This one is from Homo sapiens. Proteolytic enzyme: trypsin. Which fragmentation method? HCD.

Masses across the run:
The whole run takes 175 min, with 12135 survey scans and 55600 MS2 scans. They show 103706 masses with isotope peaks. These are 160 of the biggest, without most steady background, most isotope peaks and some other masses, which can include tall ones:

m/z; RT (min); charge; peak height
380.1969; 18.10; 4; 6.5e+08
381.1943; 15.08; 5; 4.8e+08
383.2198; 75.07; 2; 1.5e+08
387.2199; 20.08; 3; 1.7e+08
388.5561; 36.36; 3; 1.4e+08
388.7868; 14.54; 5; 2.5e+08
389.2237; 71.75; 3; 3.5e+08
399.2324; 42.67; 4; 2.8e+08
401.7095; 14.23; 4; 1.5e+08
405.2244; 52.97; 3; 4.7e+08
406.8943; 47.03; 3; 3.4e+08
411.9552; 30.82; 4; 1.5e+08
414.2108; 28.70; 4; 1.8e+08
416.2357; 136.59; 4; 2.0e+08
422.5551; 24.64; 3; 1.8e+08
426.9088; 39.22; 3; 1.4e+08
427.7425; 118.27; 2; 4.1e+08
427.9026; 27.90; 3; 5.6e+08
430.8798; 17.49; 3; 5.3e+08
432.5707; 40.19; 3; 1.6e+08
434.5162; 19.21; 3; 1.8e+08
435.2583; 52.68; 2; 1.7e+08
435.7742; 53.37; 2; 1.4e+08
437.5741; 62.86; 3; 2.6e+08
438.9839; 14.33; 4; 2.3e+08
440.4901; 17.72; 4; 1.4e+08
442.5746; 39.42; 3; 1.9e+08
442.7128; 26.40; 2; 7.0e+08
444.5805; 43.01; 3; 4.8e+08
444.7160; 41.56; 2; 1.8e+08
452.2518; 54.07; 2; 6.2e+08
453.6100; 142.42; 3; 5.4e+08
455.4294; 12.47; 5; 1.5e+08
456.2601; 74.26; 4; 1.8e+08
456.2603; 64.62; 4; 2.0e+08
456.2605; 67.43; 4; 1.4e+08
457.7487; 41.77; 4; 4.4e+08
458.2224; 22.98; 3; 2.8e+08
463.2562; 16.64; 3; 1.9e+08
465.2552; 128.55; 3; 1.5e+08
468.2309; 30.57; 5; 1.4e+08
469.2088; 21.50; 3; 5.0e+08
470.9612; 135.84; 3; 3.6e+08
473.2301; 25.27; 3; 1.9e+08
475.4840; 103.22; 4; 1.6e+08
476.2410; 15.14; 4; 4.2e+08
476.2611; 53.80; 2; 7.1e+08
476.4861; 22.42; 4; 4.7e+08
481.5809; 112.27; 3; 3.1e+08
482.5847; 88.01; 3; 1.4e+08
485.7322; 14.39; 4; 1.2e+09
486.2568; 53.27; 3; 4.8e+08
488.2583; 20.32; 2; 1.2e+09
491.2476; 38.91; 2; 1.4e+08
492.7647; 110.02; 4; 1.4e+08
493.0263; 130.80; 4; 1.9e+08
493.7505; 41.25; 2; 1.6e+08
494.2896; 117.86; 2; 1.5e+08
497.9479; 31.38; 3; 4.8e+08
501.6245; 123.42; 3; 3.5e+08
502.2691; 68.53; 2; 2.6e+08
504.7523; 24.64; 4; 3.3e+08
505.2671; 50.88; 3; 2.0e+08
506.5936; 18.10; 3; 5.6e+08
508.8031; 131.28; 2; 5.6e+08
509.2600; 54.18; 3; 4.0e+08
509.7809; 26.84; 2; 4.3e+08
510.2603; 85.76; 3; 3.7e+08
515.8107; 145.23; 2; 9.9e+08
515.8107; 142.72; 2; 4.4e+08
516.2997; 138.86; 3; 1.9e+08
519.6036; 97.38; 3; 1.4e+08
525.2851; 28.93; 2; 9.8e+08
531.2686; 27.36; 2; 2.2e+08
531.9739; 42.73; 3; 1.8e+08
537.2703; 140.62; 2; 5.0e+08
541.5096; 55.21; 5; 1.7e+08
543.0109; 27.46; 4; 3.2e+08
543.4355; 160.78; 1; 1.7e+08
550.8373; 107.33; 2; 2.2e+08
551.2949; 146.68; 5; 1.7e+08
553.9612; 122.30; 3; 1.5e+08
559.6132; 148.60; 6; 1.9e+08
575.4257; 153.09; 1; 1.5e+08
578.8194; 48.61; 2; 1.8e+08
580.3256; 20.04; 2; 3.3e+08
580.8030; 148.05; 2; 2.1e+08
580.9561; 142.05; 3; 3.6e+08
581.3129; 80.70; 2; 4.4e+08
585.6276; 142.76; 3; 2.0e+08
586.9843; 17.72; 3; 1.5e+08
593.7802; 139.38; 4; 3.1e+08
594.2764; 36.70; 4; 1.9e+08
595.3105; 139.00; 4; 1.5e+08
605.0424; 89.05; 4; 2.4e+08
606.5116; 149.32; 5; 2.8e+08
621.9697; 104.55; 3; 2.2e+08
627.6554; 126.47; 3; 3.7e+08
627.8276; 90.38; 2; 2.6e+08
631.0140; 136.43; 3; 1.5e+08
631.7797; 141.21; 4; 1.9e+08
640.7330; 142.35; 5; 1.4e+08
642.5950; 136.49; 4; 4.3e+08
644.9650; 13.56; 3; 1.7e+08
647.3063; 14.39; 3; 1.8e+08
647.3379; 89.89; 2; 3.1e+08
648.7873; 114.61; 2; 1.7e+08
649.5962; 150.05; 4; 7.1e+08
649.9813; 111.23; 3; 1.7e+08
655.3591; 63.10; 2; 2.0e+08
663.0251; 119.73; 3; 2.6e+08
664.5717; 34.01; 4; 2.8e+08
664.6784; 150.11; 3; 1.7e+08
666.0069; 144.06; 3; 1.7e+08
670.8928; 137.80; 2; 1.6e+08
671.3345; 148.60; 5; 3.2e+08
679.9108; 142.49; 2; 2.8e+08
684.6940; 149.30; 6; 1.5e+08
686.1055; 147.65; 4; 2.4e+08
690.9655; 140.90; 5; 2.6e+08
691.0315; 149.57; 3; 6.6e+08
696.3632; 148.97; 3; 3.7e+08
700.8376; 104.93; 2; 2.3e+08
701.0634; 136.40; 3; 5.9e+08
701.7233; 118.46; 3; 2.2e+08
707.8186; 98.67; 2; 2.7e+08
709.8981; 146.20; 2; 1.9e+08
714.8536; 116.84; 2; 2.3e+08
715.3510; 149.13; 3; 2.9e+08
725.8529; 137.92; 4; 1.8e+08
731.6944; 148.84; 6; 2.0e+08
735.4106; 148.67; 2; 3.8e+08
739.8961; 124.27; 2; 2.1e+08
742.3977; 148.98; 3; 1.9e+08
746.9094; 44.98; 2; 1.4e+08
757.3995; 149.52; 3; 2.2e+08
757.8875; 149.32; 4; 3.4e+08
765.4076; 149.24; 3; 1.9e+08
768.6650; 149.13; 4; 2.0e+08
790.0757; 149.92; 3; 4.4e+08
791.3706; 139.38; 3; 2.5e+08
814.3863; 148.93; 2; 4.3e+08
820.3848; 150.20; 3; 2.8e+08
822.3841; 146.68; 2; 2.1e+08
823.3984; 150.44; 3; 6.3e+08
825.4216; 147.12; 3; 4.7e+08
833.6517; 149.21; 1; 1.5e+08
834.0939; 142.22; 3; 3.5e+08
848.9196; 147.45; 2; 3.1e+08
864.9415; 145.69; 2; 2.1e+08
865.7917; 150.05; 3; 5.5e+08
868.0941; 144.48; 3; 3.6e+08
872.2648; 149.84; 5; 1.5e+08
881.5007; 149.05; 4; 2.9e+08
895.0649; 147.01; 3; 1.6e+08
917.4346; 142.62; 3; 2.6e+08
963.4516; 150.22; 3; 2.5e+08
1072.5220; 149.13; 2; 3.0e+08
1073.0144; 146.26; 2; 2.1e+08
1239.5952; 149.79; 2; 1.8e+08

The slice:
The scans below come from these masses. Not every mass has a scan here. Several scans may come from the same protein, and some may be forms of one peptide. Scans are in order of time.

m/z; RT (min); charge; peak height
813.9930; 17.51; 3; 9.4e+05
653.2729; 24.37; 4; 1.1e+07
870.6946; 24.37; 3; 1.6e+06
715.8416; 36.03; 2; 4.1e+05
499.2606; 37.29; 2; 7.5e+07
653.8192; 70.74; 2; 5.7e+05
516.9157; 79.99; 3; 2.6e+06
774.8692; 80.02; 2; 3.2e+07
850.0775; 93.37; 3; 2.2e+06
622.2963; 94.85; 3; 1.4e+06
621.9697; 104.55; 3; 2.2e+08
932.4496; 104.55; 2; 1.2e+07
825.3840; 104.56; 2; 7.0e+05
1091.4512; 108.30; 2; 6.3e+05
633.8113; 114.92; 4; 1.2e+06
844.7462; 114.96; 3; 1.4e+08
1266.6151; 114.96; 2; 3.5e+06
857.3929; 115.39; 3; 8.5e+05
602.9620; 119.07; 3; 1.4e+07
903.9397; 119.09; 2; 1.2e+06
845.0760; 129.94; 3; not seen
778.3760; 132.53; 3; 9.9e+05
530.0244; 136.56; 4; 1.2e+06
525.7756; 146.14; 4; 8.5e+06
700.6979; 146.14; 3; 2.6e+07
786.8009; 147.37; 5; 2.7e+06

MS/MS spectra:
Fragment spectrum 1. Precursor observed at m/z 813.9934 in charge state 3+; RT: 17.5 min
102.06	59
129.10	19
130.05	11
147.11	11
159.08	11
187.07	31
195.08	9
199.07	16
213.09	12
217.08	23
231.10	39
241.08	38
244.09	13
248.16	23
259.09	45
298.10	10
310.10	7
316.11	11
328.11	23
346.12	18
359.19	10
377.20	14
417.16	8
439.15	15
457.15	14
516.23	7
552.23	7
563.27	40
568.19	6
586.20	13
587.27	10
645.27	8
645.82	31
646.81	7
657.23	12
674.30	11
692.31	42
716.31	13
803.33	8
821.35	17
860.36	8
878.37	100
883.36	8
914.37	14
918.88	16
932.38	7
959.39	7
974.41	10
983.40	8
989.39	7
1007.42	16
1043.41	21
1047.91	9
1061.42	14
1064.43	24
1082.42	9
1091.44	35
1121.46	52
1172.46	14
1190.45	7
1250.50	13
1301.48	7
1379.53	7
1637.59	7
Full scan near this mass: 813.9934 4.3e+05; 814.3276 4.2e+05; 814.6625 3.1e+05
Peptide call: EESEEAKEEEEGGEGEEGEETK 0.99
Identified fragments:
102.06	59	a1
129.10	19	y1-H2O
130.05	11	?
147.11	11	y1
159.08	11	int. EG-CO
187.07	31	int. EG
195.08	9	?
199.07	16	int. ES-H2O
213.09	12	?
217.08	23	int. ES
231.10	39	a2
241.08	38	b2-H2O
244.09	13	int. EGG
248.16	23	y2
259.09	45	b2
298.10	10	int. EEG-H2O
310.10	7	?
316.11	11	int. EEG
328.11	23	b3-H2O
346.12	18	b3
359.19	10	y3-H2O
377.20	14	y3
417.16	8	int. SEEA
439.15	15	?
457.15	14	b4-H2O
516.23	7	int. KEEE
552.23	7	y11-H2O++
563.27	40	y5
568.19	6	?
586.20	13	b5-H2O
587.27	10	?
645.27	8	?
645.82	31	?
646.81	7	?
657.23	12	b6-H2O
674.30	11	y6-H2O
692.31	42	y6
716.31	13	?
803.33	8	b7
821.35	17	y7
860.36	8	y8-H2O
878.37	100	y8
883.36	8	y16++
914.37	14	b8-H2O
918.88	16	y17++
932.38	7	b8
959.39	7	?
974.41	10	y18-H2O++
983.40	8	y18++
989.39	7	?
1007.42	16	y9
1043.41	21	b9-H2O
1047.91	9	?
1061.42	14	b9
1064.43	24	y10
1082.42	9	?
1091.44	35	y20++
1121.46	52	y11
1172.46	14	b10-H2O
1190.45	7	?
1250.50	13	y12
1301.48	7	?
1379.53	7	?
1637.59	7	?

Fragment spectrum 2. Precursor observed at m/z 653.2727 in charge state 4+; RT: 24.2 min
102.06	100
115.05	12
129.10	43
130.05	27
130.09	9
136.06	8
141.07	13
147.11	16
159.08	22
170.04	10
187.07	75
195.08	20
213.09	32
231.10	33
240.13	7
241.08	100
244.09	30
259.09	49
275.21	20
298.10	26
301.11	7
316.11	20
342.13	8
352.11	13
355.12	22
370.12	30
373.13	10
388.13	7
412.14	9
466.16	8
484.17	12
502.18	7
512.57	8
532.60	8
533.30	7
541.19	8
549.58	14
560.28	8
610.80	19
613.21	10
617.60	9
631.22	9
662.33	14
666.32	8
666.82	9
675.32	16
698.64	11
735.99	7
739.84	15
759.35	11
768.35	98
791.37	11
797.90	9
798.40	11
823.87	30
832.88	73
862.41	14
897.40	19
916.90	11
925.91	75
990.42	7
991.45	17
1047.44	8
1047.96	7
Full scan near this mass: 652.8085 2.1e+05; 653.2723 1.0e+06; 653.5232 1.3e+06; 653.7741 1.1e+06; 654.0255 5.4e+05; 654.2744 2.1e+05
Peptide call: EEEEGGEGEEGEETKEAEEEEKK 0.99
Identified fragments:
102.06	100	a1
115.05	12	int. GG
129.10	43	y1-H2O
130.05	27	?
130.09	9	y1-NH3
136.06	8	?
141.07	13	?
147.11	16	y1
159.08	22	int. EG-CO
170.04	10	?
187.07	75	int. EG
195.08	20	?
213.09	32	?
231.10	33	a2
240.13	7	?
241.08	100	b2-H2O
244.09	30	int. EGG
259.09	49	b2
275.21	20	y2
298.10	26	int. EEG-H2O
301.11	7	int. GGEG
316.11	20	int. EEG
342.13	8	?
352.11	13	?
355.12	22	?
370.12	30	b3-H2O
373.13	10	int. EEGG
388.13	7	b3
412.14	9	?
466.16	8	?
484.17	12	?
502.18	7	?
512.57	8	y13+++
532.60	8	?
533.30	7	?
541.19	8	?
549.58	14	?
560.28	8	y9++
610.80	19	y10++
613.21	10	b6-H2O
617.60	9	y16+++
631.22	9	b6
662.33	14	y5
666.32	8	y11-H2O++
666.82	9	y11-H2O++ M+1
675.32	16	y11++
698.64	11	y19+++
735.99	7	?
739.84	15	y12++
759.35	11	y13-H2O++
768.35	98	y13++
791.37	11	y6
797.90	9	?
798.40	11	?
823.87	30	y14-H2O++
832.88	73	y14++
862.41	14	y7
897.40	19	y15++
916.90	11	y16-H2O++
925.91	75	y16++
990.42	7	y17++
991.45	17	y8
1047.44	8	?
1047.96	7	?

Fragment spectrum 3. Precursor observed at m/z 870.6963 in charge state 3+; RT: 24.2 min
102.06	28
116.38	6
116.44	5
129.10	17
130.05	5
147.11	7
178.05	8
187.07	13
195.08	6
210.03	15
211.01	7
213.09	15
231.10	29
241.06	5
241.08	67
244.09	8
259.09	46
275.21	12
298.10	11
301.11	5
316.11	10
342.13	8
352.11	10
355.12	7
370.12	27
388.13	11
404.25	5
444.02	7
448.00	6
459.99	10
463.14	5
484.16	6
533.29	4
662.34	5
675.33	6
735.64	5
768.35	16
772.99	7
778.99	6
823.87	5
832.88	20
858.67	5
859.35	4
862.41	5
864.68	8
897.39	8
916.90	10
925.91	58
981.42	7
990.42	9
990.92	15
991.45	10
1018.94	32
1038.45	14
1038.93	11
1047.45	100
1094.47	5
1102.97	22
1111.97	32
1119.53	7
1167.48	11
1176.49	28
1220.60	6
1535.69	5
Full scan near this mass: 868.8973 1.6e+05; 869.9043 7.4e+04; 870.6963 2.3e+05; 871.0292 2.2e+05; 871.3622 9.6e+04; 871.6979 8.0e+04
Same neutral mass as scan 2, at another charge and at about the same time. Shared peaks include scan 2's y7, y8, y11++, y13++, y14++, y15++, y16++ and y17++.
Peptide call: EEEEGGEGEEGEETKEAEEEEKK 0.99
Identified fragments:
102.06	28	a1
116.38	6	?
116.44	5	?
129.10	17	y1-H2O
130.05	5	?
147.11	7	y1
178.05	8	?
187.07	13	int. EG
195.08	6	?
210.03	15	?
211.01	7	?
213.09	15	?
231.10	29	a2
241.06	5	?
241.08	67	b2-H2O
244.09	8	int. EGG
259.09	46	b2
275.21	12	y2
298.10	11	int. EEG-H2O
301.11	5	int. GGEG
316.11	10	int. EEG
342.13	8	?
352.11	10	?
355.12	7	?
370.12	27	b3-H2O
388.13	11	b3
404.25	5	y3
444.02	7	?
448.00	6	?
459.99	10	?
463.14	5	?
484.16	6	?
533.29	4	y4
662.34	5	y5
675.33	6	y11++
735.64	5	?
768.35	16	y13++
772.99	7	?
778.99	6	?
823.87	5	y14-H2O++
832.88	20	y14++
858.67	5	?
859.35	4	?
862.41	5	y7
864.68	8	precursor-H2O+++
897.39	8	y15++
916.90	10	y16-H2O++
925.91	58	y16++
981.42	7	y17-H2O++
990.42	9	y17++
990.92	15	y17++ M+1
991.45	10	y8
1018.94	32	y18++
1038.45	14	y19-H2O++
1038.93	11	y19-NH3++
1047.45	100	y19++
1094.47	5	?
1102.97	22	y20-H2O++
1111.97	32	y20++
1119.53	7	y9
1167.48	11	y21-H2O++
1176.49	28	y21++
1220.60	6	y10
1535.69	5	y13

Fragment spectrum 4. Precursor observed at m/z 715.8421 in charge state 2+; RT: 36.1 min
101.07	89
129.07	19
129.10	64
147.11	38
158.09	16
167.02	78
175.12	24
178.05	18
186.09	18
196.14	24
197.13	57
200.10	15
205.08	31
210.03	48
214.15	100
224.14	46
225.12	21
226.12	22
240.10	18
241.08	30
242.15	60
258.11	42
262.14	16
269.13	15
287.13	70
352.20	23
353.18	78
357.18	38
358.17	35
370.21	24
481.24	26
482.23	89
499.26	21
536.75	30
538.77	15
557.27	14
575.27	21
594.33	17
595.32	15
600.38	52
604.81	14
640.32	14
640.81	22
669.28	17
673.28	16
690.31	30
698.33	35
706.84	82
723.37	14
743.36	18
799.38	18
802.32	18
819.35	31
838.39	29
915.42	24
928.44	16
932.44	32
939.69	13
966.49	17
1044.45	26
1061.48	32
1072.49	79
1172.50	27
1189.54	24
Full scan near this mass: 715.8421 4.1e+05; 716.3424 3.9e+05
Peptide call: QLQELEDKQNAD 0.99
Identified fragments:
101.07	89	a1
129.07	19	?
129.10	64	?
147.11	38	?
158.09	16	int. NA-CO
167.02	78	?
175.12	24	?
178.05	18	?
186.09	18	int. NA
196.14	24	?
197.13	57	?
200.10	15	?
205.08	31	y2
210.03	48	?
214.15	100	a2
224.14	46	b2-H2O
225.12	21	b2-NH3
226.12	22	?
240.10	18	int. QE-H2O
241.08	30	?
242.15	60	b2
258.11	42	int. QE
262.14	16	?
269.13	15	?
287.13	70	?
352.20	23	b3-H2O
353.18	78	b3-NH3
357.18	38	?
358.17	35	?
370.21	24	b3
481.24	26	b4-H2O
482.23	89	b4-NH3
499.26	21	b4
536.75	30	?
538.77	15	?
557.27	14	y5-H2O
575.27	21	y5
594.33	17	b5-H2O
595.32	15	?
600.38	52	?
604.81	14	?
640.32	14	b11-H2O++
640.81	22	b11-NH3++
669.28	17	?
673.28	16	y6-NH3
690.31	30	y6
698.33	35	?
706.84	82	precursor-H2O++
723.37	14	b6-H2O
743.36	18	?
799.38	18	?
802.32	18	y7-NH3
819.35	31	y7
838.39	29	b7-H2O
915.42	24	y8-NH3
928.44	16	?
932.44	32	y8
939.69	13	?
966.49	17	b8-H2O
1044.45	26	y9-NH3
1061.48	32	y9
1072.49	79	?
1172.50	27	y10-NH3
1189.54	24	y10

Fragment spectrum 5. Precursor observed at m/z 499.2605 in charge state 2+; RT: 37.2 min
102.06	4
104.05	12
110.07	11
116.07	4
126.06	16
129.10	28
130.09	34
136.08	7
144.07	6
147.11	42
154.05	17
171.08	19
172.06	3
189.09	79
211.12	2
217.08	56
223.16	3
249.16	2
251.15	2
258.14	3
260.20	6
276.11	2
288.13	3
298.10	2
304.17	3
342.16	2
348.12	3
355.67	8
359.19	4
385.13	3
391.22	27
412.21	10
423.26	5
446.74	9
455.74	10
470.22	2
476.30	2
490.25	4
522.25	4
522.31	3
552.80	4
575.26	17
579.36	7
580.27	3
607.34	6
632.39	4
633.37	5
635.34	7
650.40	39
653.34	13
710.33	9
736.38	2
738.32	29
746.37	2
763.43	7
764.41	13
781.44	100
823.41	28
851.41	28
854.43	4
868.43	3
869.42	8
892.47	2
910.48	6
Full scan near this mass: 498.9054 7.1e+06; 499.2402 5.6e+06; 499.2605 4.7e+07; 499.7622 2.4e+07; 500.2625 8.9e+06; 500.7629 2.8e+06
Peptide call: SEMARYLK 0.99
Identified fragments:
102.06	4	imm. E
104.05	12	imm. M
110.07	11	?
116.07	4	?
126.06	16	?
129.10	28	y1-H2O
130.09	34	y1-NH3
136.08	7	imm. Y
144.07	6	?
147.11	42	y1
154.05	17	?
171.08	19	?
172.06	3	?
189.09	79	a2
211.12	2	?
217.08	56	b2
223.16	3	?
249.16	2	?
251.15	2	?
258.14	3	?
260.20	6	y2
276.11	2	?
288.13	3	b5++
298.10	2	?
304.17	3	?
342.16	2	?
348.12	3	b3
355.67	8	?
359.19	4	int. MAR
385.13	3	?
391.22	27	y6++
412.21	10	?
423.26	5	y3
446.74	9	y7-H2O++
455.74	10	y7++
470.22	2	?
476.30	2	?
490.25	4	precursor-H2O++
522.25	4	int. MARY
522.31	3	?
552.80	4	?
575.26	17	b5
579.36	7	y4
580.27	3	?
607.34	6	?
632.39	4	?
633.37	5	y5-NH3
635.34	7	?
650.40	39	y5
653.34	13	?
710.33	9	a6
736.38	2	?
738.32	29	b6
746.37	2	?
763.43	7	?
764.41	13	y6-NH3
781.44	100	y6
823.41	28	a7
851.41	28	b7
854.43	4	?
868.43	3	?
869.42	8	?
892.47	2	y7-H2O
910.48	6	y7

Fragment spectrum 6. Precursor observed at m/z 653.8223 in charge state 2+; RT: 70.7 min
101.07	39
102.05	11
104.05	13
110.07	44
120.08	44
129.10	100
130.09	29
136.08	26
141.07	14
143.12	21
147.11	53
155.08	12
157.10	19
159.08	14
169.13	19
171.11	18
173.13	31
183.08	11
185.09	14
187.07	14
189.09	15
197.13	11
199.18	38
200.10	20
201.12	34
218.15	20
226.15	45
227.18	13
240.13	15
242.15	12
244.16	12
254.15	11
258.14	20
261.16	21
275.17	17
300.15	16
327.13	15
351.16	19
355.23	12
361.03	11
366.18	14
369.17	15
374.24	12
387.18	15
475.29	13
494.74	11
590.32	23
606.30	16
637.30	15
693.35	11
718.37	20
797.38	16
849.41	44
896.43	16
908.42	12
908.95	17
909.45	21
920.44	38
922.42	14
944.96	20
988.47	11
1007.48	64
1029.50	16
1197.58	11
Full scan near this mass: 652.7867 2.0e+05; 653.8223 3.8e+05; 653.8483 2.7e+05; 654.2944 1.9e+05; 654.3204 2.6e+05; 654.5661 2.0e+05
Peptide call: ADISAMQDTINK 0.90
Identified fragments:
101.07	39	imm. Q
102.05	11	?
104.05	13	imm. M
110.07	44	?
120.08	44	?
129.10	100	y1-H2O
130.09	29	y1-NH3
136.08	26	?
141.07	14	?
143.12	21	?
147.11	53	y1
155.08	12	?
157.10	19	?
159.08	14	a2
169.13	19	?
171.11	18	?
173.13	31	?
183.08	11	?
185.09	14	?
187.07	14	b2
189.09	15	?
197.13	11	?
199.18	38	?
200.10	20	?
201.12	34	?
218.15	20	?
226.15	45	?
227.18	13	?
240.13	15	?
242.15	12	?
244.16	12	?
254.15	11	?
258.14	20	?
261.16	21	y2
275.17	17	?
300.15	16	b3
327.13	15	?
351.16	19	?
355.23	12	?
361.03	11	?
366.18	14	?
369.17	15	b4-H2O
374.24	12	y3
387.18	15	b4
475.29	13	y4
494.74	11	?
590.32	23	y5
606.30	16	?
637.30	15	?
693.35	11	?
718.37	20	y6
797.38	16	?
849.41	44	y7
896.43	16	?
908.42	12	?
908.95	17	?
909.45	21	?
920.44	38	y8
922.42	14	?
944.96	20	?
988.47	11	?
1007.48	64	y9
1029.50	16	?
1197.58	11	?

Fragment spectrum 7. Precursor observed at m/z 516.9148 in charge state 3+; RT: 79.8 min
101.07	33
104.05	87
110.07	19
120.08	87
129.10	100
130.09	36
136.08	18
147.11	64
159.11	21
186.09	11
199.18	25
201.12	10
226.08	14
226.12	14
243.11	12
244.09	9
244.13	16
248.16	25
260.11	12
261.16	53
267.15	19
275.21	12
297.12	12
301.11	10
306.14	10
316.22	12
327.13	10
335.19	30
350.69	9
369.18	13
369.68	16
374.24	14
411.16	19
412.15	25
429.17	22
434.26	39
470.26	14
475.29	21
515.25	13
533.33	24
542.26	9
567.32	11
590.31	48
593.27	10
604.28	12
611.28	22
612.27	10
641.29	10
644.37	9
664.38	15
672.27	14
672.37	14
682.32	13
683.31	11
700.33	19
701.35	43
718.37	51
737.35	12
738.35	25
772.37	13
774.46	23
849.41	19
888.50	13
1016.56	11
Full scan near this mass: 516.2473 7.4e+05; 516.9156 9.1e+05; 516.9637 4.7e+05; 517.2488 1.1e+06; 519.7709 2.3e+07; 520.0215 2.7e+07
Compared with scan 6, the neutral mass is about 242.09 Da heavier. Recurring here: that scan's y1, y2, y3, y4, y5, y6 and y7. Shifted by that mass: that scan's b2 to 429.17 (b4 here), b3 to 542.26 (b5 here).
Peptide call: QNADISAMQDTINK 0.99
Identified fragments:
101.07	33	a1
104.05	87	imm. M
110.07	19	?
120.08	87	?
129.10	100	y1-H2O
130.09	36	y1-NH3
136.08	18	?
147.11	64	y1
159.11	21	?
186.09	11	int. NA
199.18	25	?
201.12	10	int. IS
226.08	14	b2-NH3
226.12	14	?
243.11	12	b2
244.09	9	int. QD
244.13	16	y2-NH3
248.16	25	?
260.11	12	int. MQ
261.16	53	y2
267.15	19	?
275.21	12	?
297.12	12	b3-NH3
301.11	10	int. NAD
306.14	10	?
316.22	12	?
327.13	10	?
335.19	30	?
350.69	9	y6-H2O++
369.18	13	?
369.68	16	?
374.24	14	y3
411.16	19	b4-H2O
412.15	25	b4-NH3
429.17	22	b4
434.26	39	?
470.26	14	?
475.29	21	y4
515.25	13	?
533.33	24	?
542.26	9	b5
567.32	11	?
590.31	48	y5
593.27	10	?
604.28	12	?
611.28	22	b6-H2O
612.27	10	b6-NH3
641.29	10	?
644.37	9	?
664.38	15	?
672.27	14	?
672.37	14	?
682.32	13	b7-H2O
683.31	11	?
700.33	19	b7
701.35	43	y6-NH3
718.37	51	y6
737.35	12	?
738.35	25	?
772.37	13	?
774.46	23	?
849.41	19	y7
888.50	13	?
1016.56	11	?
Another precursor seems to contribute: LIRYIDNQVVSTK/3 at m/z 516.96, with y2 248.16, y3 335.19, y4 434.26, y5 533.33, b6 774.46, b7 888.50, b8 1016.56

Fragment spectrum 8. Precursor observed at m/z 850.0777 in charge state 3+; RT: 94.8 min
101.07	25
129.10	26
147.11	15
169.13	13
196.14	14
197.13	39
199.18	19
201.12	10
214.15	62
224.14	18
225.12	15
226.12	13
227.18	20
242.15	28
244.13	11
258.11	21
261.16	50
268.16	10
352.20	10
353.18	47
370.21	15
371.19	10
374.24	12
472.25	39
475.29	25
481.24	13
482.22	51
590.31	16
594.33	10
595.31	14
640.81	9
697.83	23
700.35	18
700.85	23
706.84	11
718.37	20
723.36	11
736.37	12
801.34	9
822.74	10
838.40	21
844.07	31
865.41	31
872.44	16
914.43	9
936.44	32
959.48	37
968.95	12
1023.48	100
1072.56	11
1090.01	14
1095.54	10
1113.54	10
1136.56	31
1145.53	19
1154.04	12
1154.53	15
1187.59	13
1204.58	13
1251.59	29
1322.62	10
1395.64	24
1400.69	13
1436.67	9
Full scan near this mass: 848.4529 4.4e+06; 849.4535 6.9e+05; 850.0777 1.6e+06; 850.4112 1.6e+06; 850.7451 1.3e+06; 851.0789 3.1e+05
Relative to scan 7, the neutral mass is about 999.49 Da heavier. Recurring here: that scan's y1, y2, y3, y4, y5 and y6.
Peptide call: QLQELEDKQNADISAM[+15.9949]QDTINK 0.99
Identified fragments:
101.07	25	a1
129.10	26	y1-H2O
147.11	15	y1
169.13	13	?
196.14	14	?
197.13	39	?
199.18	19	?
201.12	10	int. IS
214.15	62	a2
224.14	18	b2-H2O
225.12	15	b2-NH3
226.12	13	?
227.18	20	?
242.15	28	b2
244.13	11	y2-NH3
258.11	21	int. QE
261.16	50	y2
268.16	10	?
352.20	10	b3-H2O
353.18	47	b3-NH3
370.21	15	b3
371.19	10	int. LQE
374.24	12	y3
472.25	39	?
475.29	25	y4
481.24	13	b4-H2O
482.22	51	b4-NH3
590.31	16	y5
594.33	10	b5-H2O
595.31	14	b5-NH3
640.81	9	b11-NH3++
697.83	23	b12-H2O++
700.35	18	?
700.85	23	?
706.84	11	b12++
718.37	20	y6
723.36	11	b6-H2O
736.37	12	?
801.34	9	?
822.74	10	?
838.40	21	b7-H2O
844.07	31	precursor-H2O+++
865.41	31	y7
872.44	16	y8-CH4SO
914.43	9	?
936.44	32	y8
959.48	37	y9-CH4SO
968.95	12	y17++
1023.48	100	y9
1072.56	11	y10-CH4SO
1090.01	14	y19++
1095.54	10	b9-NH3
1113.54	10	?
1136.56	31	y10
1145.53	19	y20-NH3++
1154.04	12	y20++
1154.53	15	?
1187.59	13	y11-CH4SO
1204.58	13	?
1251.59	29	y11
1322.62	10	y12
1395.64	24	b12-NH3
1400.69	13	?
1436.67	9	y13

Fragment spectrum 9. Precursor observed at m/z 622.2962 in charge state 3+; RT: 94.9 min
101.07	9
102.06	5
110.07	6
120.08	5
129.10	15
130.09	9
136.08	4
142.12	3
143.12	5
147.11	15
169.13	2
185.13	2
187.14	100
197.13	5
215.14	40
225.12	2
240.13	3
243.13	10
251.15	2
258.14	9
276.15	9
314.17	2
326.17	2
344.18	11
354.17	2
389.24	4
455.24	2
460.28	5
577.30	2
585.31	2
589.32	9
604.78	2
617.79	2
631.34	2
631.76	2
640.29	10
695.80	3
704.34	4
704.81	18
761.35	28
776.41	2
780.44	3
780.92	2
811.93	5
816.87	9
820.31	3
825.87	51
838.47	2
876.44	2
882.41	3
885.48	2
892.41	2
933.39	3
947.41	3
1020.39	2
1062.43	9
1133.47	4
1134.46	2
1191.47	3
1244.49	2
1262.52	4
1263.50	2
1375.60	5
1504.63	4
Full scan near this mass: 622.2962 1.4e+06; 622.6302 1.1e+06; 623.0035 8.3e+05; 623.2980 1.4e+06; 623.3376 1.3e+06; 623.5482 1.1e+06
Peptide call: TLEIEAC[+57.0215]RGMN[+0.9840]EALEK 0.99
Identified fragments:
101.07	9	?
102.06	5	imm. E
110.07	6	?
120.08	5	?
129.10	15	y1-H2O
130.09	9	y1-NH3
136.08	4	?
142.12	3	?
143.12	5	?
147.11	15	y1
169.13	2	?
185.13	2	int. AL
187.14	100	a2
197.13	5	b2-H2O
215.14	40	b2
225.12	2	int. LE-H2O
240.13	3	?
243.13	10	int. LE
251.15	2	?
258.14	9	y2-H2O
276.15	9	y2
314.17	2	int. IEA
326.17	2	b3-H2O
344.18	11	b3
354.17	2	?
389.24	4	y3
455.24	2	?
460.28	5	y4
577.30	2	?
585.31	2	?
589.32	9	y5
604.78	2	y10++
617.79	2	?
631.34	2	?
631.76	2	?
640.29	10	y11++
695.80	3	y12-H2O++
704.34	4	y6
704.81	18	y12++
761.35	28	y13++
776.41	2	?
780.44	3	?
780.92	2	?
811.93	5	?
816.87	9	y14-H2O++
820.31	3	?
825.87	51	y14++
838.47	2	?
876.44	2	?
882.41	3	y15++
885.48	2	?
892.41	2	y8
933.39	3	?
947.41	3	?
1020.39	2	?
1062.43	9	?
1133.47	4	?
1134.46	2	?
1191.47	3	?
1244.49	2	?
1262.52	4	?
1263.50	2	?
1375.60	5	?
1504.63	4	?

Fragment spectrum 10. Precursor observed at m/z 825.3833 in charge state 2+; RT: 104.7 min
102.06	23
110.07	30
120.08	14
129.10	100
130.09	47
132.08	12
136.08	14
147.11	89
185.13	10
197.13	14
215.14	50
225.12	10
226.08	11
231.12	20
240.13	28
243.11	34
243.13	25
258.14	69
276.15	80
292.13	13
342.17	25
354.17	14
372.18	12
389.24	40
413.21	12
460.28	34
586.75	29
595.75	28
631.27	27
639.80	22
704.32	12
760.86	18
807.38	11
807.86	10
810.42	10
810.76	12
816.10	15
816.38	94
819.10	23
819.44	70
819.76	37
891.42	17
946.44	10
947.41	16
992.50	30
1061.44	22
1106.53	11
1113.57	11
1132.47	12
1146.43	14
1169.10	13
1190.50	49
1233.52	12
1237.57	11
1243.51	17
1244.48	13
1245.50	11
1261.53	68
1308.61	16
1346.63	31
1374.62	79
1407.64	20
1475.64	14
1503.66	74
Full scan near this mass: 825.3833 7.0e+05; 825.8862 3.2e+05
Relative to scan 9, the neutral mass is about 215.11 Da lighter. Shared peaks include scan 9's y1, y2, y3 and y4.
Peptide call: EIEAC[+57.0215]RGMNEALEK 0.99
Identified fragments:
102.06	23	a1
110.07	30	?
120.08	14	?
129.10	100	y1-H2O
130.09	47	y1-NH3
132.08	12	?
136.08	14	?
147.11	89	y1
185.13	10	int. AL
197.13	14	?
215.14	50	a2
225.12	10	b2-H2O
226.08	11	?
231.12	20	?
240.13	28	?
243.11	34	?
243.13	25	b2
258.14	69	y2-H2O
276.15	80	y2
292.13	13	?
342.17	25	?
354.17	14	b3-H2O
372.18	12	b3
389.24	40	y3
413.21	12	?
460.28	34	y4
586.75	29	b10-H2O++
595.75	28	b10++
631.27	27	b11++
639.80	22	y11++
704.32	12	y12++
760.86	18	y13++
807.38	11	?
807.86	10	?
810.42	10	?
810.76	12	?
816.10	15	?
816.38	94	?
819.10	23	?
819.44	70	?
819.76	37	?
891.42	17	y8
946.44	10	?
947.41	16	b8
992.50	30	?
1061.44	22	b9
1106.53	11	?
1113.57	11	?
1132.47	12	?
1146.43	14	?
1169.10	13	?
1190.50	49	b10
1233.52	12	?
1237.57	11	?
1243.51	17	b11-H2O
1244.48	13	b11-NH3
1245.50	11	?
1261.53	68	b11
1308.61	16	?
1346.63	31	?
1374.62	79	b12
1407.64	20	y12
1475.64	14	?
1503.66	74	b13

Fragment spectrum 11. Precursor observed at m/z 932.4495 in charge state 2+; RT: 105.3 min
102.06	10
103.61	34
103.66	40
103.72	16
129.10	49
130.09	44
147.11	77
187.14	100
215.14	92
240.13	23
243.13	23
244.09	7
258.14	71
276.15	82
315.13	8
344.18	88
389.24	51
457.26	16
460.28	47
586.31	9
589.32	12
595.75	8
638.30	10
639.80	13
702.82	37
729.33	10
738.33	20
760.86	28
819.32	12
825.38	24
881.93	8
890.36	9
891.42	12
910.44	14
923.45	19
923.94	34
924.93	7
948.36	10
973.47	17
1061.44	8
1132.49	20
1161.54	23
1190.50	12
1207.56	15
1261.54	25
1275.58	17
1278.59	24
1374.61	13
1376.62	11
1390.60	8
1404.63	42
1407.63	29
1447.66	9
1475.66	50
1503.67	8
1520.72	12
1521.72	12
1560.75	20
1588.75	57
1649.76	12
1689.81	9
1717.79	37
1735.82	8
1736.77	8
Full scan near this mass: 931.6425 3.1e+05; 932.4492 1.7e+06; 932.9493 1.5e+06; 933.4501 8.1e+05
Against scan 9, this peptide measures about 0.98 Da lighter. Shared peaks include that scan's b2, b3, y1, y2, y3, y4 and y5. Shifted by that mass, divided by the ion's charge: that scan's y8 to 891.42, y11++ to 639.80, y13++ to 760.86, y14++ to 825.38, y15++ to 881.93.
Peptide call: TLEIEAC[+57.0215]RGMNEALEK 0.99
Identified fragments:
102.06	10	imm. E
103.61	34	?
103.66	40	?
103.72	16	?
129.10	49	y1-H2O
130.09	44	y1-NH3
147.11	77	y1
187.14	100	a2
215.14	92	b2
240.13	23	?
243.13	23	int. LE
244.09	7	int. NE
258.14	71	y2-H2O
276.15	82	y2
315.13	8	int. NEA
344.18	88	b3
389.24	51	y3
457.26	16	b4
460.28	47	y4
586.31	9	b5
589.32	12	y5
595.75	8	?
638.30	10	b11++
639.80	13	y11++
702.82	37	b12++
729.33	10	b13-H2O++
738.33	20	b13++
760.86	28	y13++
819.32	12	?
825.38	24	y14++
881.93	8	y15++
890.36	9	?
891.42	12	y8
910.44	14	?
923.45	19	precursor-H2O++
923.94	34	precursor-NH3++
924.93	7	?
948.36	10	?
973.47	17	b8
1061.44	8	?
1132.49	20	?
1161.54	23	b10
1190.50	12	?
1207.56	15	y10
1261.54	25	?
1275.58	17	b11
1278.59	24	y11
1374.61	13	?
1376.62	11	a12
1390.60	8	y12-NH3
1404.63	42	b12
1407.63	29	y12
1447.66	9	a13
1475.66	50	b13
1503.67	8	?
1520.72	12	y13
1521.72	12	y13 M+1
1560.75	20	a14
1588.75	57	b14
1649.76	12	y14
1689.81	9	?
1717.79	37	b15
1735.82	8	?
1736.77	8	?

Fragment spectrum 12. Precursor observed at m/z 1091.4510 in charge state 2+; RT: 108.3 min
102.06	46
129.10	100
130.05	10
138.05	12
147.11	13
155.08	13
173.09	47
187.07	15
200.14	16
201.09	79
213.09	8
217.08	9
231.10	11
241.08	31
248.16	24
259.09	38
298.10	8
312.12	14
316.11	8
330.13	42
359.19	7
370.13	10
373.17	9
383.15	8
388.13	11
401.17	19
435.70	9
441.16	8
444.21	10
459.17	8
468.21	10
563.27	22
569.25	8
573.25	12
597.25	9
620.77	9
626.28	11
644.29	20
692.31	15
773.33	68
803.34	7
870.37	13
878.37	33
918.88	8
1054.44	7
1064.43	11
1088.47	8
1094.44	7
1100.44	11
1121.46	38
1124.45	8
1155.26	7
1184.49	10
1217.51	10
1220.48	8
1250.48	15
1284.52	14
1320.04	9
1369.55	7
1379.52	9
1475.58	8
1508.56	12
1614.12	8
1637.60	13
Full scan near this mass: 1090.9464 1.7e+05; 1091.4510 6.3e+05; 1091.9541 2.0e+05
Relative to scan 1, this peptide measures about 258.07 Da lighter. Recurring here: scan 1's y2, y5, y6, y8, y10, y11, y12 and y17++. Shifted by that mass: that scan's b9 to 803.34 (b7 here).
Peptide call: SEEAKEEEEGGEGEEGEETK 0.90
Identified fragments:
102.06	46	imm. E
129.10	100	y1-H2O
130.05	10	?
138.05	12	?
147.11	13	y1
155.08	13	?
173.09	47	?
187.07	15	?
200.14	16	?
201.09	79	?
213.09	8	?
217.08	9	b2
231.10	11	?
241.08	31	?
248.16	24	y2
259.09	38	?
298.10	8	int. EEG-H2O
312.12	14	int. EEA-H2O
316.11	8	int. EEG
330.13	42	int. EEA
359.19	7	y3-H2O
370.13	10	int. EEE-H2O
373.17	9	?
383.15	8	?
388.13	11	int. EEE
401.17	19	?
435.70	9	?
441.16	8	?
444.21	10	?
459.17	8	?
468.21	10	?
563.27	22	y5
569.25	8	?
573.25	12	?
597.25	9	?
620.77	9	?
626.28	11	?
644.29	20	?
692.31	15	y6
773.33	68	?
803.34	7	b7
870.37	13	?
878.37	33	y8
918.88	8	y17++
1054.44	7	?
1064.43	11	y10
1088.47	8	?
1094.44	7	?
1100.44	11	b10-H2O
1121.46	38	y11
1124.45	8	?
1155.26	7	?
1184.49	10	?
1217.51	10	?
1220.48	8	?
1250.48	15	y12
1284.52	14	?
1320.04	9	?
1369.55	7	?
1379.52	9	y13
1475.58	8	?
1508.56	12	y14
1614.12	8	?
1637.60	13	?

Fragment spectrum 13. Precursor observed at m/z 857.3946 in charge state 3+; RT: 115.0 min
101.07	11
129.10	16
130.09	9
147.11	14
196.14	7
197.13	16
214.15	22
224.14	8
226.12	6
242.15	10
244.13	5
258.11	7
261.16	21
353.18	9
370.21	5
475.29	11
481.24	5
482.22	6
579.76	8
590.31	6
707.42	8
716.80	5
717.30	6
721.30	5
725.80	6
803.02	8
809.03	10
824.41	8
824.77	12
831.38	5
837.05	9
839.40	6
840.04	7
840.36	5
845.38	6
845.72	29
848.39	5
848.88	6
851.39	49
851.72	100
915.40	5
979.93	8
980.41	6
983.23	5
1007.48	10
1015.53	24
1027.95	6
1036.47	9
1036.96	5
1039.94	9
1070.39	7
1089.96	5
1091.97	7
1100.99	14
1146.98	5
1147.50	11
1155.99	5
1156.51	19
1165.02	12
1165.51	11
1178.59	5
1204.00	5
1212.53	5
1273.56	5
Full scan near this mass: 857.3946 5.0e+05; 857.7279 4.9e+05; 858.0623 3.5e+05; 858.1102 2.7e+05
Compared with scan 8, this peptide measures about 21.95 Da heavier. Shared peaks include scan 8's b2, b3, y1, y2, y4 and y5. Shifted by that mass, divided by the ion's charge: scan 8's y11 to 1273.56, y17++ to 979.93, y19++ to 1100.99, y20++ to 1165.02.
Peptide call: QLQELEDKQNADISAMQDTINK with a calcium ion in place of two protons (+37.947 Da); the site is not settled 0.90
Identified fragments:
101.07	11	a1
129.10	16	y1-H2O
130.09	9	y1-NH3
147.11	14	y1
196.14	7	?
197.13	16	?
214.15	22	a2
224.14	8	b2-H2O
226.12	6	?
242.15	10	b2
244.13	5	y2-NH3
258.11	7	int. QE
261.16	21	y2
353.18	9	b3-NH3
370.21	5	b3
475.29	11	y4
481.24	5	b4-H2O
482.22	6	b4-NH3
579.76	8	?
590.31	6	y5
707.42	8	?
716.80	5	b12-H2O++
717.30	6	b12-NH3++
721.30	5	y13-NH3++
725.80	6	b12++
803.02	8	?
809.03	10	?
824.41	8	?
824.77	12	?
831.38	5	?
837.05	9	?
839.40	6	?
840.04	7	?
840.36	5	?
845.38	6	?
845.72	29	?
848.39	5	?
848.88	6	y15-H2O++
851.39	49	precursor-H2O+++
851.72	100	precursor-NH3+++
915.40	5	y16++
979.93	8	y17++
980.41	6	?
983.23	5	?
1007.48	10	y9
1015.53	24	?
1027.95	6	y18-NH3++
1036.47	9	y18++
1036.96	5	?
1039.94	9	b18-NH3++
1070.39	7	?
1089.96	5	b19-H2O++
1091.97	7	y19-H2O++
1100.99	14	y19++
1146.98	5	b20-NH3++
1147.50	11	?
1155.99	5	?
1156.51	19	y20-NH3++
1165.02	12	y20++
1165.51	11	?
1178.59	5	?
1204.00	5	b21-NH3++
1212.53	5	b21++
1273.56	5	y11

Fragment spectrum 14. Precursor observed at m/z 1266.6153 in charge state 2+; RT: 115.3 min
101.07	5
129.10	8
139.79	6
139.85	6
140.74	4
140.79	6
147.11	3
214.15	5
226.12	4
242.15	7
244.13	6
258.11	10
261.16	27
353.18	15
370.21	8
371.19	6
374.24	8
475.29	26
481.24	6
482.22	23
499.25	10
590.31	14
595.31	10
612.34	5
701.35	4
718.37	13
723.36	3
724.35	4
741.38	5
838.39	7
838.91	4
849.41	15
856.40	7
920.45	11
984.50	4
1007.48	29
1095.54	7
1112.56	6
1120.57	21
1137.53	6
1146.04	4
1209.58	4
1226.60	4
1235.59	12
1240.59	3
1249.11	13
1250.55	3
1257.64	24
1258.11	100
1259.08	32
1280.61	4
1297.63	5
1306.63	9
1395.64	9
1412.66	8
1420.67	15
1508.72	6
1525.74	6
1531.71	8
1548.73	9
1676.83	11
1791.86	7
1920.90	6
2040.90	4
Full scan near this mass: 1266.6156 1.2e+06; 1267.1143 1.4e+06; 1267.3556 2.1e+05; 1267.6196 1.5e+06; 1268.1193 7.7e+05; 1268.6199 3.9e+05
Compared with scan 8, the neutral mass is about 16.00 Da lighter. The peaks in common include that scan's b2, b3, y1, y2, y3, y4, y5 and y6. Moved by the same mass: scan 8's y7 to 849.41, y8 to 920.45, y9 to 1007.48, y10 to 1120.57, y11 to 1235.59.
Peptide call: QLQELEDKQNADISAMQDTINK 0.99
Identified fragments:
101.07	5	a1
129.10	8	y1-H2O
139.79	6	?
139.85	6	?
140.74	4	?
140.79	6	?
147.11	3	y1
214.15	5	a2
226.12	4	?
242.15	7	b2
244.13	6	y2-NH3
258.11	10	int. QE
261.16	27	y2
353.18	15	b3-NH3
370.21	8	b3
371.19	6	int. LQE
374.24	8	y3
475.29	26	y4
481.24	6	b4-H2O
482.22	23	b4-NH3
499.25	10	b4
590.31	14	y5
595.31	10	b5-NH3
612.34	5	b5
701.35	4	y6-NH3
718.37	13	y6
723.36	3	b6-H2O
724.35	4	b6-NH3
741.38	5	b6
838.39	7	b7-H2O
838.91	4	y15++
849.41	15	y7
856.40	7	b7
920.45	11	y8
984.50	4	b8
1007.48	29	y9
1095.54	7	b9-NH3
1112.56	6	b9
1120.57	21	y10
1137.53	6	y20-NH3++
1146.04	4	y20++
1209.58	4	b10-NH3
1226.60	4	b10
1235.59	12	y11
1240.59	3	?
1249.11	13	?
1250.55	3	?
1257.64	24	?
1258.11	100	precursor-NH3++
1259.08	32	?
1280.61	4	b11-NH3
1297.63	5	b11
1306.63	9	y12
1395.64	9	b12-NH3
1412.66	8	b12
1420.67	15	y13
1508.72	6	b13-NH3
1525.74	6	b13
1531.71	8	y14-NH3
1548.73	9	y14
1676.83	11	y15
1791.86	7	y16
1920.90	6	y17
2040.90	4	b18-NH3

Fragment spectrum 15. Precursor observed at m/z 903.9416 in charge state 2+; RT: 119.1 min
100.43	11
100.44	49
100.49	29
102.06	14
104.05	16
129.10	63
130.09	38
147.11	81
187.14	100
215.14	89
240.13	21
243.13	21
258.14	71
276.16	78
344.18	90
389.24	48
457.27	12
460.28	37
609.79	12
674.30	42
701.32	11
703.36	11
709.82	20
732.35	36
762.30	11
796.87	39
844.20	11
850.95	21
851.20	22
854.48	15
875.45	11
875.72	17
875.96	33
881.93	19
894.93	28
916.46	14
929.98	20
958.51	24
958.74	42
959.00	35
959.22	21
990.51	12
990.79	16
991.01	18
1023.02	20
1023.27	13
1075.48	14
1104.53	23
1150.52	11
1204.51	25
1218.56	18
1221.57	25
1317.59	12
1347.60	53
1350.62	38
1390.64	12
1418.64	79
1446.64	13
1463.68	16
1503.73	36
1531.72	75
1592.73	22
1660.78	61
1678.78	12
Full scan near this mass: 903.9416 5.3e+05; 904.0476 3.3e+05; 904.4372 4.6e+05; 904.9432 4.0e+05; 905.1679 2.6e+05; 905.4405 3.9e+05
Relative to scan 11, the neutral mass is about 57.02 Da lighter. The peaks in common include that scan's b2, b3, b4, y1, y2, y3 and y4. Shifted by that mass, divided by the ion's charge: scan 11's b8 to 916.46, b10 to 1104.53, b11 to 1218.56, b11++ to 609.79, b12 to 1347.60.
Peptide call: TLEIEACRGMNEALEK 0.99
Identified fragments:
100.43	11	?
100.44	49	?
100.49	29	?
102.06	14	imm. E
104.05	16	imm. M
129.10	63	y1-H2O
130.09	38	y1-NH3
147.11	81	y1
187.14	100	a2
215.14	89	b2
240.13	21	?
243.13	21	int. LE
258.14	71	y2-H2O
276.16	78	y2
344.18	90	b3
389.24	48	y3
457.27	12	b4
460.28	37	y4
609.79	12	b11++
674.30	42	b12++
701.32	11	b13-NH3++
703.36	11	y6
709.82	20	b13++
732.35	36	y13++
762.30	11	?
796.87	39	y14++
844.20	11	?
850.95	21	?
851.20	22	?
854.48	15	?
875.45	11	?
875.72	17	?
875.96	33	?
881.93	19	?
894.93	28	precursor-H2O++
916.46	14	b8
929.98	20	?
958.51	24	?
958.74	42	?
959.00	35	?
959.22	21	?
990.51	12	?
990.79	16	?
991.01	18	?
1023.02	20	?
1023.27	13	?
1075.48	14	?
1104.53	23	b10
1150.52	11	y10
1204.51	25	?
1218.56	18	b11
1221.57	25	y11
1317.59	12	?
1347.60	53	b12
1350.62	38	y12
1390.64	12	a13
1418.64	79	b13
1446.64	13	?
1463.68	16	y13
1503.73	36	a14
1531.72	75	b14
1592.73	22	y14
1660.78	61	b15
1678.78	12	?

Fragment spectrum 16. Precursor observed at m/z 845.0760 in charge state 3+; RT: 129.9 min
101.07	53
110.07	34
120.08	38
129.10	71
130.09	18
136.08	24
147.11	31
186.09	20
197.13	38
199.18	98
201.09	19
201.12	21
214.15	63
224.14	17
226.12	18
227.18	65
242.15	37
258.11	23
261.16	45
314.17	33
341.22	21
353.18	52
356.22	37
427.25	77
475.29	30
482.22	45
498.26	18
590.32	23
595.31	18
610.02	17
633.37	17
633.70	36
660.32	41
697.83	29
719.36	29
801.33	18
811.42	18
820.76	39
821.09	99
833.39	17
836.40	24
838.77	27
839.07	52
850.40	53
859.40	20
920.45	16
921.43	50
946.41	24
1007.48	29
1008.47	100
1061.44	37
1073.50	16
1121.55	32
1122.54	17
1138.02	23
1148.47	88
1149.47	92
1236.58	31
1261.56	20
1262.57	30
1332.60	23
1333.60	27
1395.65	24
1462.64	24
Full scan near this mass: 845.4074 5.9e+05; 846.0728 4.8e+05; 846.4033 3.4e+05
Relative to scan 14, the neutral mass is about 0.99 Da heavier. Shared peaks include scan 14's b2, y1, y2, y4 and y5. Moved by the same mass: scan 14's y6 to 719.36, y7 to 850.40, y8 to 921.43, y9 to 1008.47, y10 to 1121.55.
Peptide call: QLQELEDKQNADISAMQ[+0.9840]DTINK 0.99
Identified fragments:
101.07	53	a1
110.07	34	?
120.08	38	?
129.10	71	y1-H2O
130.09	18	y1-NH3
136.08	24	?
147.11	31	y1
186.09	20	?
197.13	38	?
199.18	98	?
201.09	19	?
201.12	21	?
214.15	63	a2
224.14	17	b2-H2O
226.12	18	?
227.18	65	?
242.15	37	b2
258.11	23	?
261.16	45	y2
314.17	33	?
341.22	21	?
353.18	52	b3-NH3
356.22	37	?
427.25	77	?
475.29	30	y4
482.22	45	b4-NH3
498.26	18	?
590.32	23	y5
595.31	18	b5-NH3
610.02	17	?
633.37	17	?
633.70	36	?
660.32	41	?
697.83	29	b12-H2O++
719.36	29	y6
801.33	18	?
811.42	18	?
820.76	39	?
821.09	99	?
833.39	17	?
836.40	24	?
838.77	27	?
839.07	52	precursor-H2O+++
850.40	53	y7
859.40	20	?
920.45	16	?
921.43	50	y8
946.41	24	?
1007.48	29	?
1008.47	100	y9
1061.44	37	?
1073.50	16	y19-H2O++
1121.55	32	y10
1122.54	17	?
1138.02	23	y20-NH3++
1148.47	88	?
1149.47	92	?
1236.58	31	y11
1261.56	20	?
1262.57	30	?
1332.60	23	?
1333.60	27	?
1395.65	24	b12-NH3
1462.64	24	?

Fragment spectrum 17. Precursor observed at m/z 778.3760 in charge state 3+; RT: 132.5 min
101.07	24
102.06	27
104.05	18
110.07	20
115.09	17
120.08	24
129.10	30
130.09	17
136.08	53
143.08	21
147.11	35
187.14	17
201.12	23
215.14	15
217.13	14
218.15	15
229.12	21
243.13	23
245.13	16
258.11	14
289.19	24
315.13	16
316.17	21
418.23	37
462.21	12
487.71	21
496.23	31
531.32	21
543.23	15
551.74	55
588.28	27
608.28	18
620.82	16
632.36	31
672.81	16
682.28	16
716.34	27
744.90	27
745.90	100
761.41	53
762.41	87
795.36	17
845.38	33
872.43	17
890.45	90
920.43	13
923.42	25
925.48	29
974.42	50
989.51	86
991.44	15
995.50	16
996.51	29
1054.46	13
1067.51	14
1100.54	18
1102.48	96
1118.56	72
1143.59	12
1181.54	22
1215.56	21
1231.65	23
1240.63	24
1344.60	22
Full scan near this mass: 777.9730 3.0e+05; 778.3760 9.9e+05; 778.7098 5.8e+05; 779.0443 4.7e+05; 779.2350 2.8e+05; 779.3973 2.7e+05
Peptide call: YTSHVQEEQIEVEETIEAAK 0.99
Identified fragments:
101.07	24	imm. Q
102.06	27	imm. E
104.05	18	?
110.07	20	imm. H
115.09	17	int. AA-CO
120.08	24	?
129.10	30	y1-H2O
130.09	17	y1-NH3
136.08	53	imm. Y
143.08	21	int. AA
147.11	35	y1
187.14	17	int. TI-CO
201.12	23	y2-NH3
215.14	15	int. TI
217.13	14	?
218.15	15	y2
229.12	21	int. EV
243.13	23	int. IE
245.13	16	?
258.11	14	int. QE
289.19	24	y3
315.13	16	?
316.17	21	?
418.23	37	y4
462.21	12	?
487.71	21	b8++
496.23	31	?
531.32	21	y5
543.23	15	b9-NH3++
551.74	55	b9++
588.28	27	b5
608.28	18	b10++
620.82	16	?
632.36	31	y6
672.81	16	b11++
682.28	16	?
716.34	27	b6
744.90	27	?
745.90	100	?
761.41	53	y7
762.41	87	?
795.36	17	?
845.38	33	b7
872.43	17	y8-H2O
890.45	90	y8
920.43	13	?
923.42	25	?
925.48	29	?
974.42	50	b8
989.51	86	y9
991.44	15	?
995.50	16	?
996.51	29	?
1054.46	13	?
1067.51	14	?
1100.54	18	y10-H2O
1102.48	96	b9
1118.56	72	y10
1143.59	12	?
1181.54	22	?
1215.56	21	b10
1231.65	23	y11
1240.63	24	?
1344.60	22	b11

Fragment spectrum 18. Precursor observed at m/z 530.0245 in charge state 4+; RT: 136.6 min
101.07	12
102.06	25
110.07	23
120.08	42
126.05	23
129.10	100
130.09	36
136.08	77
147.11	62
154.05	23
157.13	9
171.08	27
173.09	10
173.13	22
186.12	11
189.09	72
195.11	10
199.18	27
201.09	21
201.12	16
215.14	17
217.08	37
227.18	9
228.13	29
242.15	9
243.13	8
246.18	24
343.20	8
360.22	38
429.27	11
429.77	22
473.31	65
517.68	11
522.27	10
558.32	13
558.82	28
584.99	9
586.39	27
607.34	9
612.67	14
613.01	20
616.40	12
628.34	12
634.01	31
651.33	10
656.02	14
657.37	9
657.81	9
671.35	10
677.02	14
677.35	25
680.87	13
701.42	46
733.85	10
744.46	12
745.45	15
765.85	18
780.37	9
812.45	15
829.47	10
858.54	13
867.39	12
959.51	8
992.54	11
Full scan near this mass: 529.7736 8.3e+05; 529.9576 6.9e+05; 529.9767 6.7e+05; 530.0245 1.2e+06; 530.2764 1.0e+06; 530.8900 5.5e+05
Peptide call: SEM[+15.9949]ARYLKEYQDLLNVK isolated at M+1 0.99
Identified fragments:
101.07	12	imm. Q
102.06	25	imm. E
110.07	23	?
120.08	42	?
126.05	23	?
129.10	100	y1-H2O
130.09	36	y1-NH3
136.08	77	imm. Y
147.11	62	y1
154.05	23	?
157.13	9	?
171.08	27	?
173.09	10	?
173.13	22	?
186.12	11	?
189.09	72	a2
195.11	10	?
199.18	27	int. LL-CO
201.09	21	?
201.12	16	?
215.14	17	?
217.08	37	b2
227.18	9	int. LL
228.13	29	int. LN
242.15	9	?
243.13	8	?
246.18	24	y2
343.20	8	y3-NH3
360.22	38	y3
429.27	11	?
429.77	22	?
473.31	65	y4
517.68	11	?
522.27	10	?
558.32	13	?
558.82	28	?
584.99	9	y14+++
586.39	27	y5
607.34	9	?
612.67	14	?
613.01	20	?
616.40	12	?
628.34	12	?
634.01	31	y15+++
651.33	10	?
656.02	14	?
657.37	9	?
657.81	9	?
671.35	10	?
677.02	14	y16+++
677.35	25	y16+++ M+1
680.87	13	?
701.42	46	y6
733.85	10	?
744.46	12	?
745.45	15	?
765.85	18	b12++
780.37	9	?
812.45	15	y7-NH3
829.47	10	y7
858.54	13	?
867.39	12	b7
959.51	8	?
992.54	11	y8

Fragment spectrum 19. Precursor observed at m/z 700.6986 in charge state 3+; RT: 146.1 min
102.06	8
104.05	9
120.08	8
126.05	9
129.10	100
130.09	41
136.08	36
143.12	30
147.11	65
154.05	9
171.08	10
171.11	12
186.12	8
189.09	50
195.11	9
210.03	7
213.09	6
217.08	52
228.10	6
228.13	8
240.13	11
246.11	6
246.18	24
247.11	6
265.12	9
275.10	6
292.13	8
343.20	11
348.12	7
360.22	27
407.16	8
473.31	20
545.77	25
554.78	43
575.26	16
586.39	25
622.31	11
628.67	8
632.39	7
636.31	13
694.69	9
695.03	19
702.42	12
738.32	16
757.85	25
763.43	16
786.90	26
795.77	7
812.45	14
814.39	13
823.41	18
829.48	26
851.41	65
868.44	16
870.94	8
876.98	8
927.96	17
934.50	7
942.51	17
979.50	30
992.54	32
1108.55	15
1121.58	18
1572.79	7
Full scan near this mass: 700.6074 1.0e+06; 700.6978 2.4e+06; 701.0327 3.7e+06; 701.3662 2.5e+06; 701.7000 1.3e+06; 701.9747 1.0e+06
Compared with scan 5, the neutral mass is about 1102.57 Da heavier. Shared peaks include that scan's b2, b3, b5, b6, b7 and y1. Moved by the same mass, divided by the ion's charge: that scan's y6++ to 942.51 (y15++ here).
Peptide call: SEMARYLKEYQDLLNVK 0.99
Identified fragments:
102.06	8	imm. E
104.05	9	imm. M
120.08	8	?
126.05	9	?
129.10	100	y1-H2O
130.09	41	y1-NH3
136.08	36	imm. Y
143.12	30	?
147.11	65	y1
154.05	9	?
171.08	10	?
171.11	12	?
186.12	8	?
189.09	50	a2
195.11	9	?
210.03	7	?
213.09	6	?
217.08	52	b2
228.10	6	?
228.13	8	int. LN
240.13	11	?
246.11	6	?
246.18	24	y2
247.11	6	?
265.12	9	?
275.10	6	?
292.13	8	int. YQ
343.20	11	y3-NH3
348.12	7	b3
360.22	27	y3
407.16	8	int. YQD
473.31	20	y4
545.77	25	b9-H2O++
554.78	43	b9++
575.26	16	b5
586.39	25	y5
622.31	11	?
628.67	8	y15+++
632.39	7	?
636.31	13	b10++
694.69	9	precursor-H2O+++
695.03	19	precursor-NH3+++
702.42	12	?
738.32	16	b6
757.85	25	b12++
763.43	16	?
786.90	26	?
795.77	7	?
812.45	14	y7-NH3
814.39	13	b13++
823.41	18	a7
829.48	26	y7
851.41	65	b7
868.44	16	?
870.94	8	b14++
876.98	8	y14++
927.96	17	b15++
934.50	7	?
942.51	17	y15++
979.50	30	b8
992.54	32	y8
1108.55	15	b9
1121.58	18	y9
1572.79	7	?

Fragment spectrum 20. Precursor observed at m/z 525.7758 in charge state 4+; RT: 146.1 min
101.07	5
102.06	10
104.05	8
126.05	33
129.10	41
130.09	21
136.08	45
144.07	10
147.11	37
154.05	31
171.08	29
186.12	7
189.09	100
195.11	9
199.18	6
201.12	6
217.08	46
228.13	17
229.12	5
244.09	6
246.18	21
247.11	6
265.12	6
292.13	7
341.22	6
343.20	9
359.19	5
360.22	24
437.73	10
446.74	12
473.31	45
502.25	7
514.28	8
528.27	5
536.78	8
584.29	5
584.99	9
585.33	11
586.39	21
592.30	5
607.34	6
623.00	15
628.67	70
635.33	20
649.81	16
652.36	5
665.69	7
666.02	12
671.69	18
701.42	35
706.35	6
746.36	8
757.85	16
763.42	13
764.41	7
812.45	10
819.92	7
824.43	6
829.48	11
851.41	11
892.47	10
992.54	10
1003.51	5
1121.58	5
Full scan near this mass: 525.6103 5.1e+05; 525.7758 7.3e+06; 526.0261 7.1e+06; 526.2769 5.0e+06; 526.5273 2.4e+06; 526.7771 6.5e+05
Same neutral mass as scan 19, in a different charge state and at about the same time. The peaks in common include that scan's y2, y3, y4, y5, y7, y8, y9 and y15+++.
Peptide call: SEMARYLKEYQDLLNVK 0.99
Identified fragments:
101.07	5	imm. Q
102.06	10	imm. E
104.05	8	imm. M
126.05	33	?
129.10	41	y1-H2O
130.09	21	y1-NH3
136.08	45	imm. Y
144.07	10	?
147.11	37	y1
154.05	31	?
171.08	29	?
186.12	7	?
189.09	100	a2
195.11	9	?
199.18	6	?
201.12	6	int. DL-CO
217.08	46	b2
228.13	17	int. LN
229.12	5	int. DL
244.09	6	int. QD
246.18	21	y2
247.11	6	?
265.12	6	?
292.13	7	int. YQ
341.22	6	int. LLN
343.20	9	y3-NH3
359.19	5	int. MAR
360.22	24	y3
437.73	10	?
446.74	12	?
473.31	45	y4
502.25	7	?
514.28	8	?
528.27	5	?
536.78	8	?
584.29	5	?
584.99	9	y14+++
585.33	11	y14+++ M+1
586.39	21	y5
592.30	5	?
607.34	6	?
623.00	15	?
628.67	70	y15+++
635.33	20	?
649.81	16	?
652.36	5	?
665.69	7	?
666.02	12	?
671.69	18	y16+++
701.42	35	y6
706.35	6	?
746.36	8	?
757.85	16	b12++
763.42	13	y12++
764.41	7	?
812.45	10	y7-NH3
819.92	7	?
824.43	6	?
829.48	11	y7
851.41	11	b7
892.47	10	?
992.54	10	y8
1003.51	5	?
1121.58	5	y9

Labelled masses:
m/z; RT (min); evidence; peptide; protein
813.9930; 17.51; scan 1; EESEEAKEEEEGGEGEEGEETK; NEFL
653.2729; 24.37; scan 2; EEEEGGEGEEGEETKEAEEEEKK; NEFL
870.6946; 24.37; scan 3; EEEEGGEGEEGEETKEAEEEEKK; NEFL
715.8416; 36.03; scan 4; QLQELEDKQNAD; NEFL
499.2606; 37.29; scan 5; SEMARYLK; NEFL
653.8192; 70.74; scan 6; ADISAMQDTINK; NEFL
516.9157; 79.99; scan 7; QNADISAMQDTINK; NEFL
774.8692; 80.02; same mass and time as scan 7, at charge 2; QNADISAMQDTINK; NEFL
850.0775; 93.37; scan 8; QLQELEDKQNADISAM[+15.9949]QDTINK; NEFL
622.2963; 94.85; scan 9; TLEIEAC[+57.0215]RGMN[+0.9840]EALEK; NEFL
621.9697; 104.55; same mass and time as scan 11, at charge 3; TLEIEAC[+57.0215]RGMNEALEK; NEFL
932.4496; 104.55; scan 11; TLEIEAC[+57.0215]RGMNEALEK; NEFL
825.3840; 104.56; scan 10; EIEAC[+57.0215]RGMNEALEK; NEFL
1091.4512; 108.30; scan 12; SEEAKEEEEGGEGEEGEETK; NEFL
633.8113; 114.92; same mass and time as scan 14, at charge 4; QLQELEDKQNADISAMQDTINK; NEFL
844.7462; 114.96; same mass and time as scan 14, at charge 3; QLQELEDKQNADISAMQDTINK; NEFL
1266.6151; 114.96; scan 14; QLQELEDKQNADISAMQDTINK; NEFL
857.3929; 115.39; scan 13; QLQELEDKQNADISAMQDTINK, carrying a calcium ion in place of two protons (+37.947 Da) at an undetermined site; NEFL
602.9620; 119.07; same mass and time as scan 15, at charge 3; TLEIEACRGMNEALEK; NEFL
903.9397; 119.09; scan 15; TLEIEACRGMNEALEK; NEFL
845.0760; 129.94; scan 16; QLQELEDKQNADISAMQ[+0.9840]DTINK; NEFL
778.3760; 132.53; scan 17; YTSHVQEEQIEVEETIEAAK; NEFL
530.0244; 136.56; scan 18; SEM[+15.9949]ARYLKEYQDLLNVK isolated at M+1; NEFL
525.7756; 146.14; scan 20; SEMARYLKEYQDLLNVK; NEFL
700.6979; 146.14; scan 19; SEMARYLKEYQDLLNVK; NEFL
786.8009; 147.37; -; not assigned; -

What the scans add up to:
- Scans 1, 2, 3, 4, 5, 6, 7, 8, 9, 10, 11, 12, 13, 14, 15, 16, 17, 18, 19 and 20: 12 peptides of Neurofilament light polypeptide (NEFL, P07196). These scans cover residues 316-353, 363-379, 443-462 and 500-529 of its 543 residues.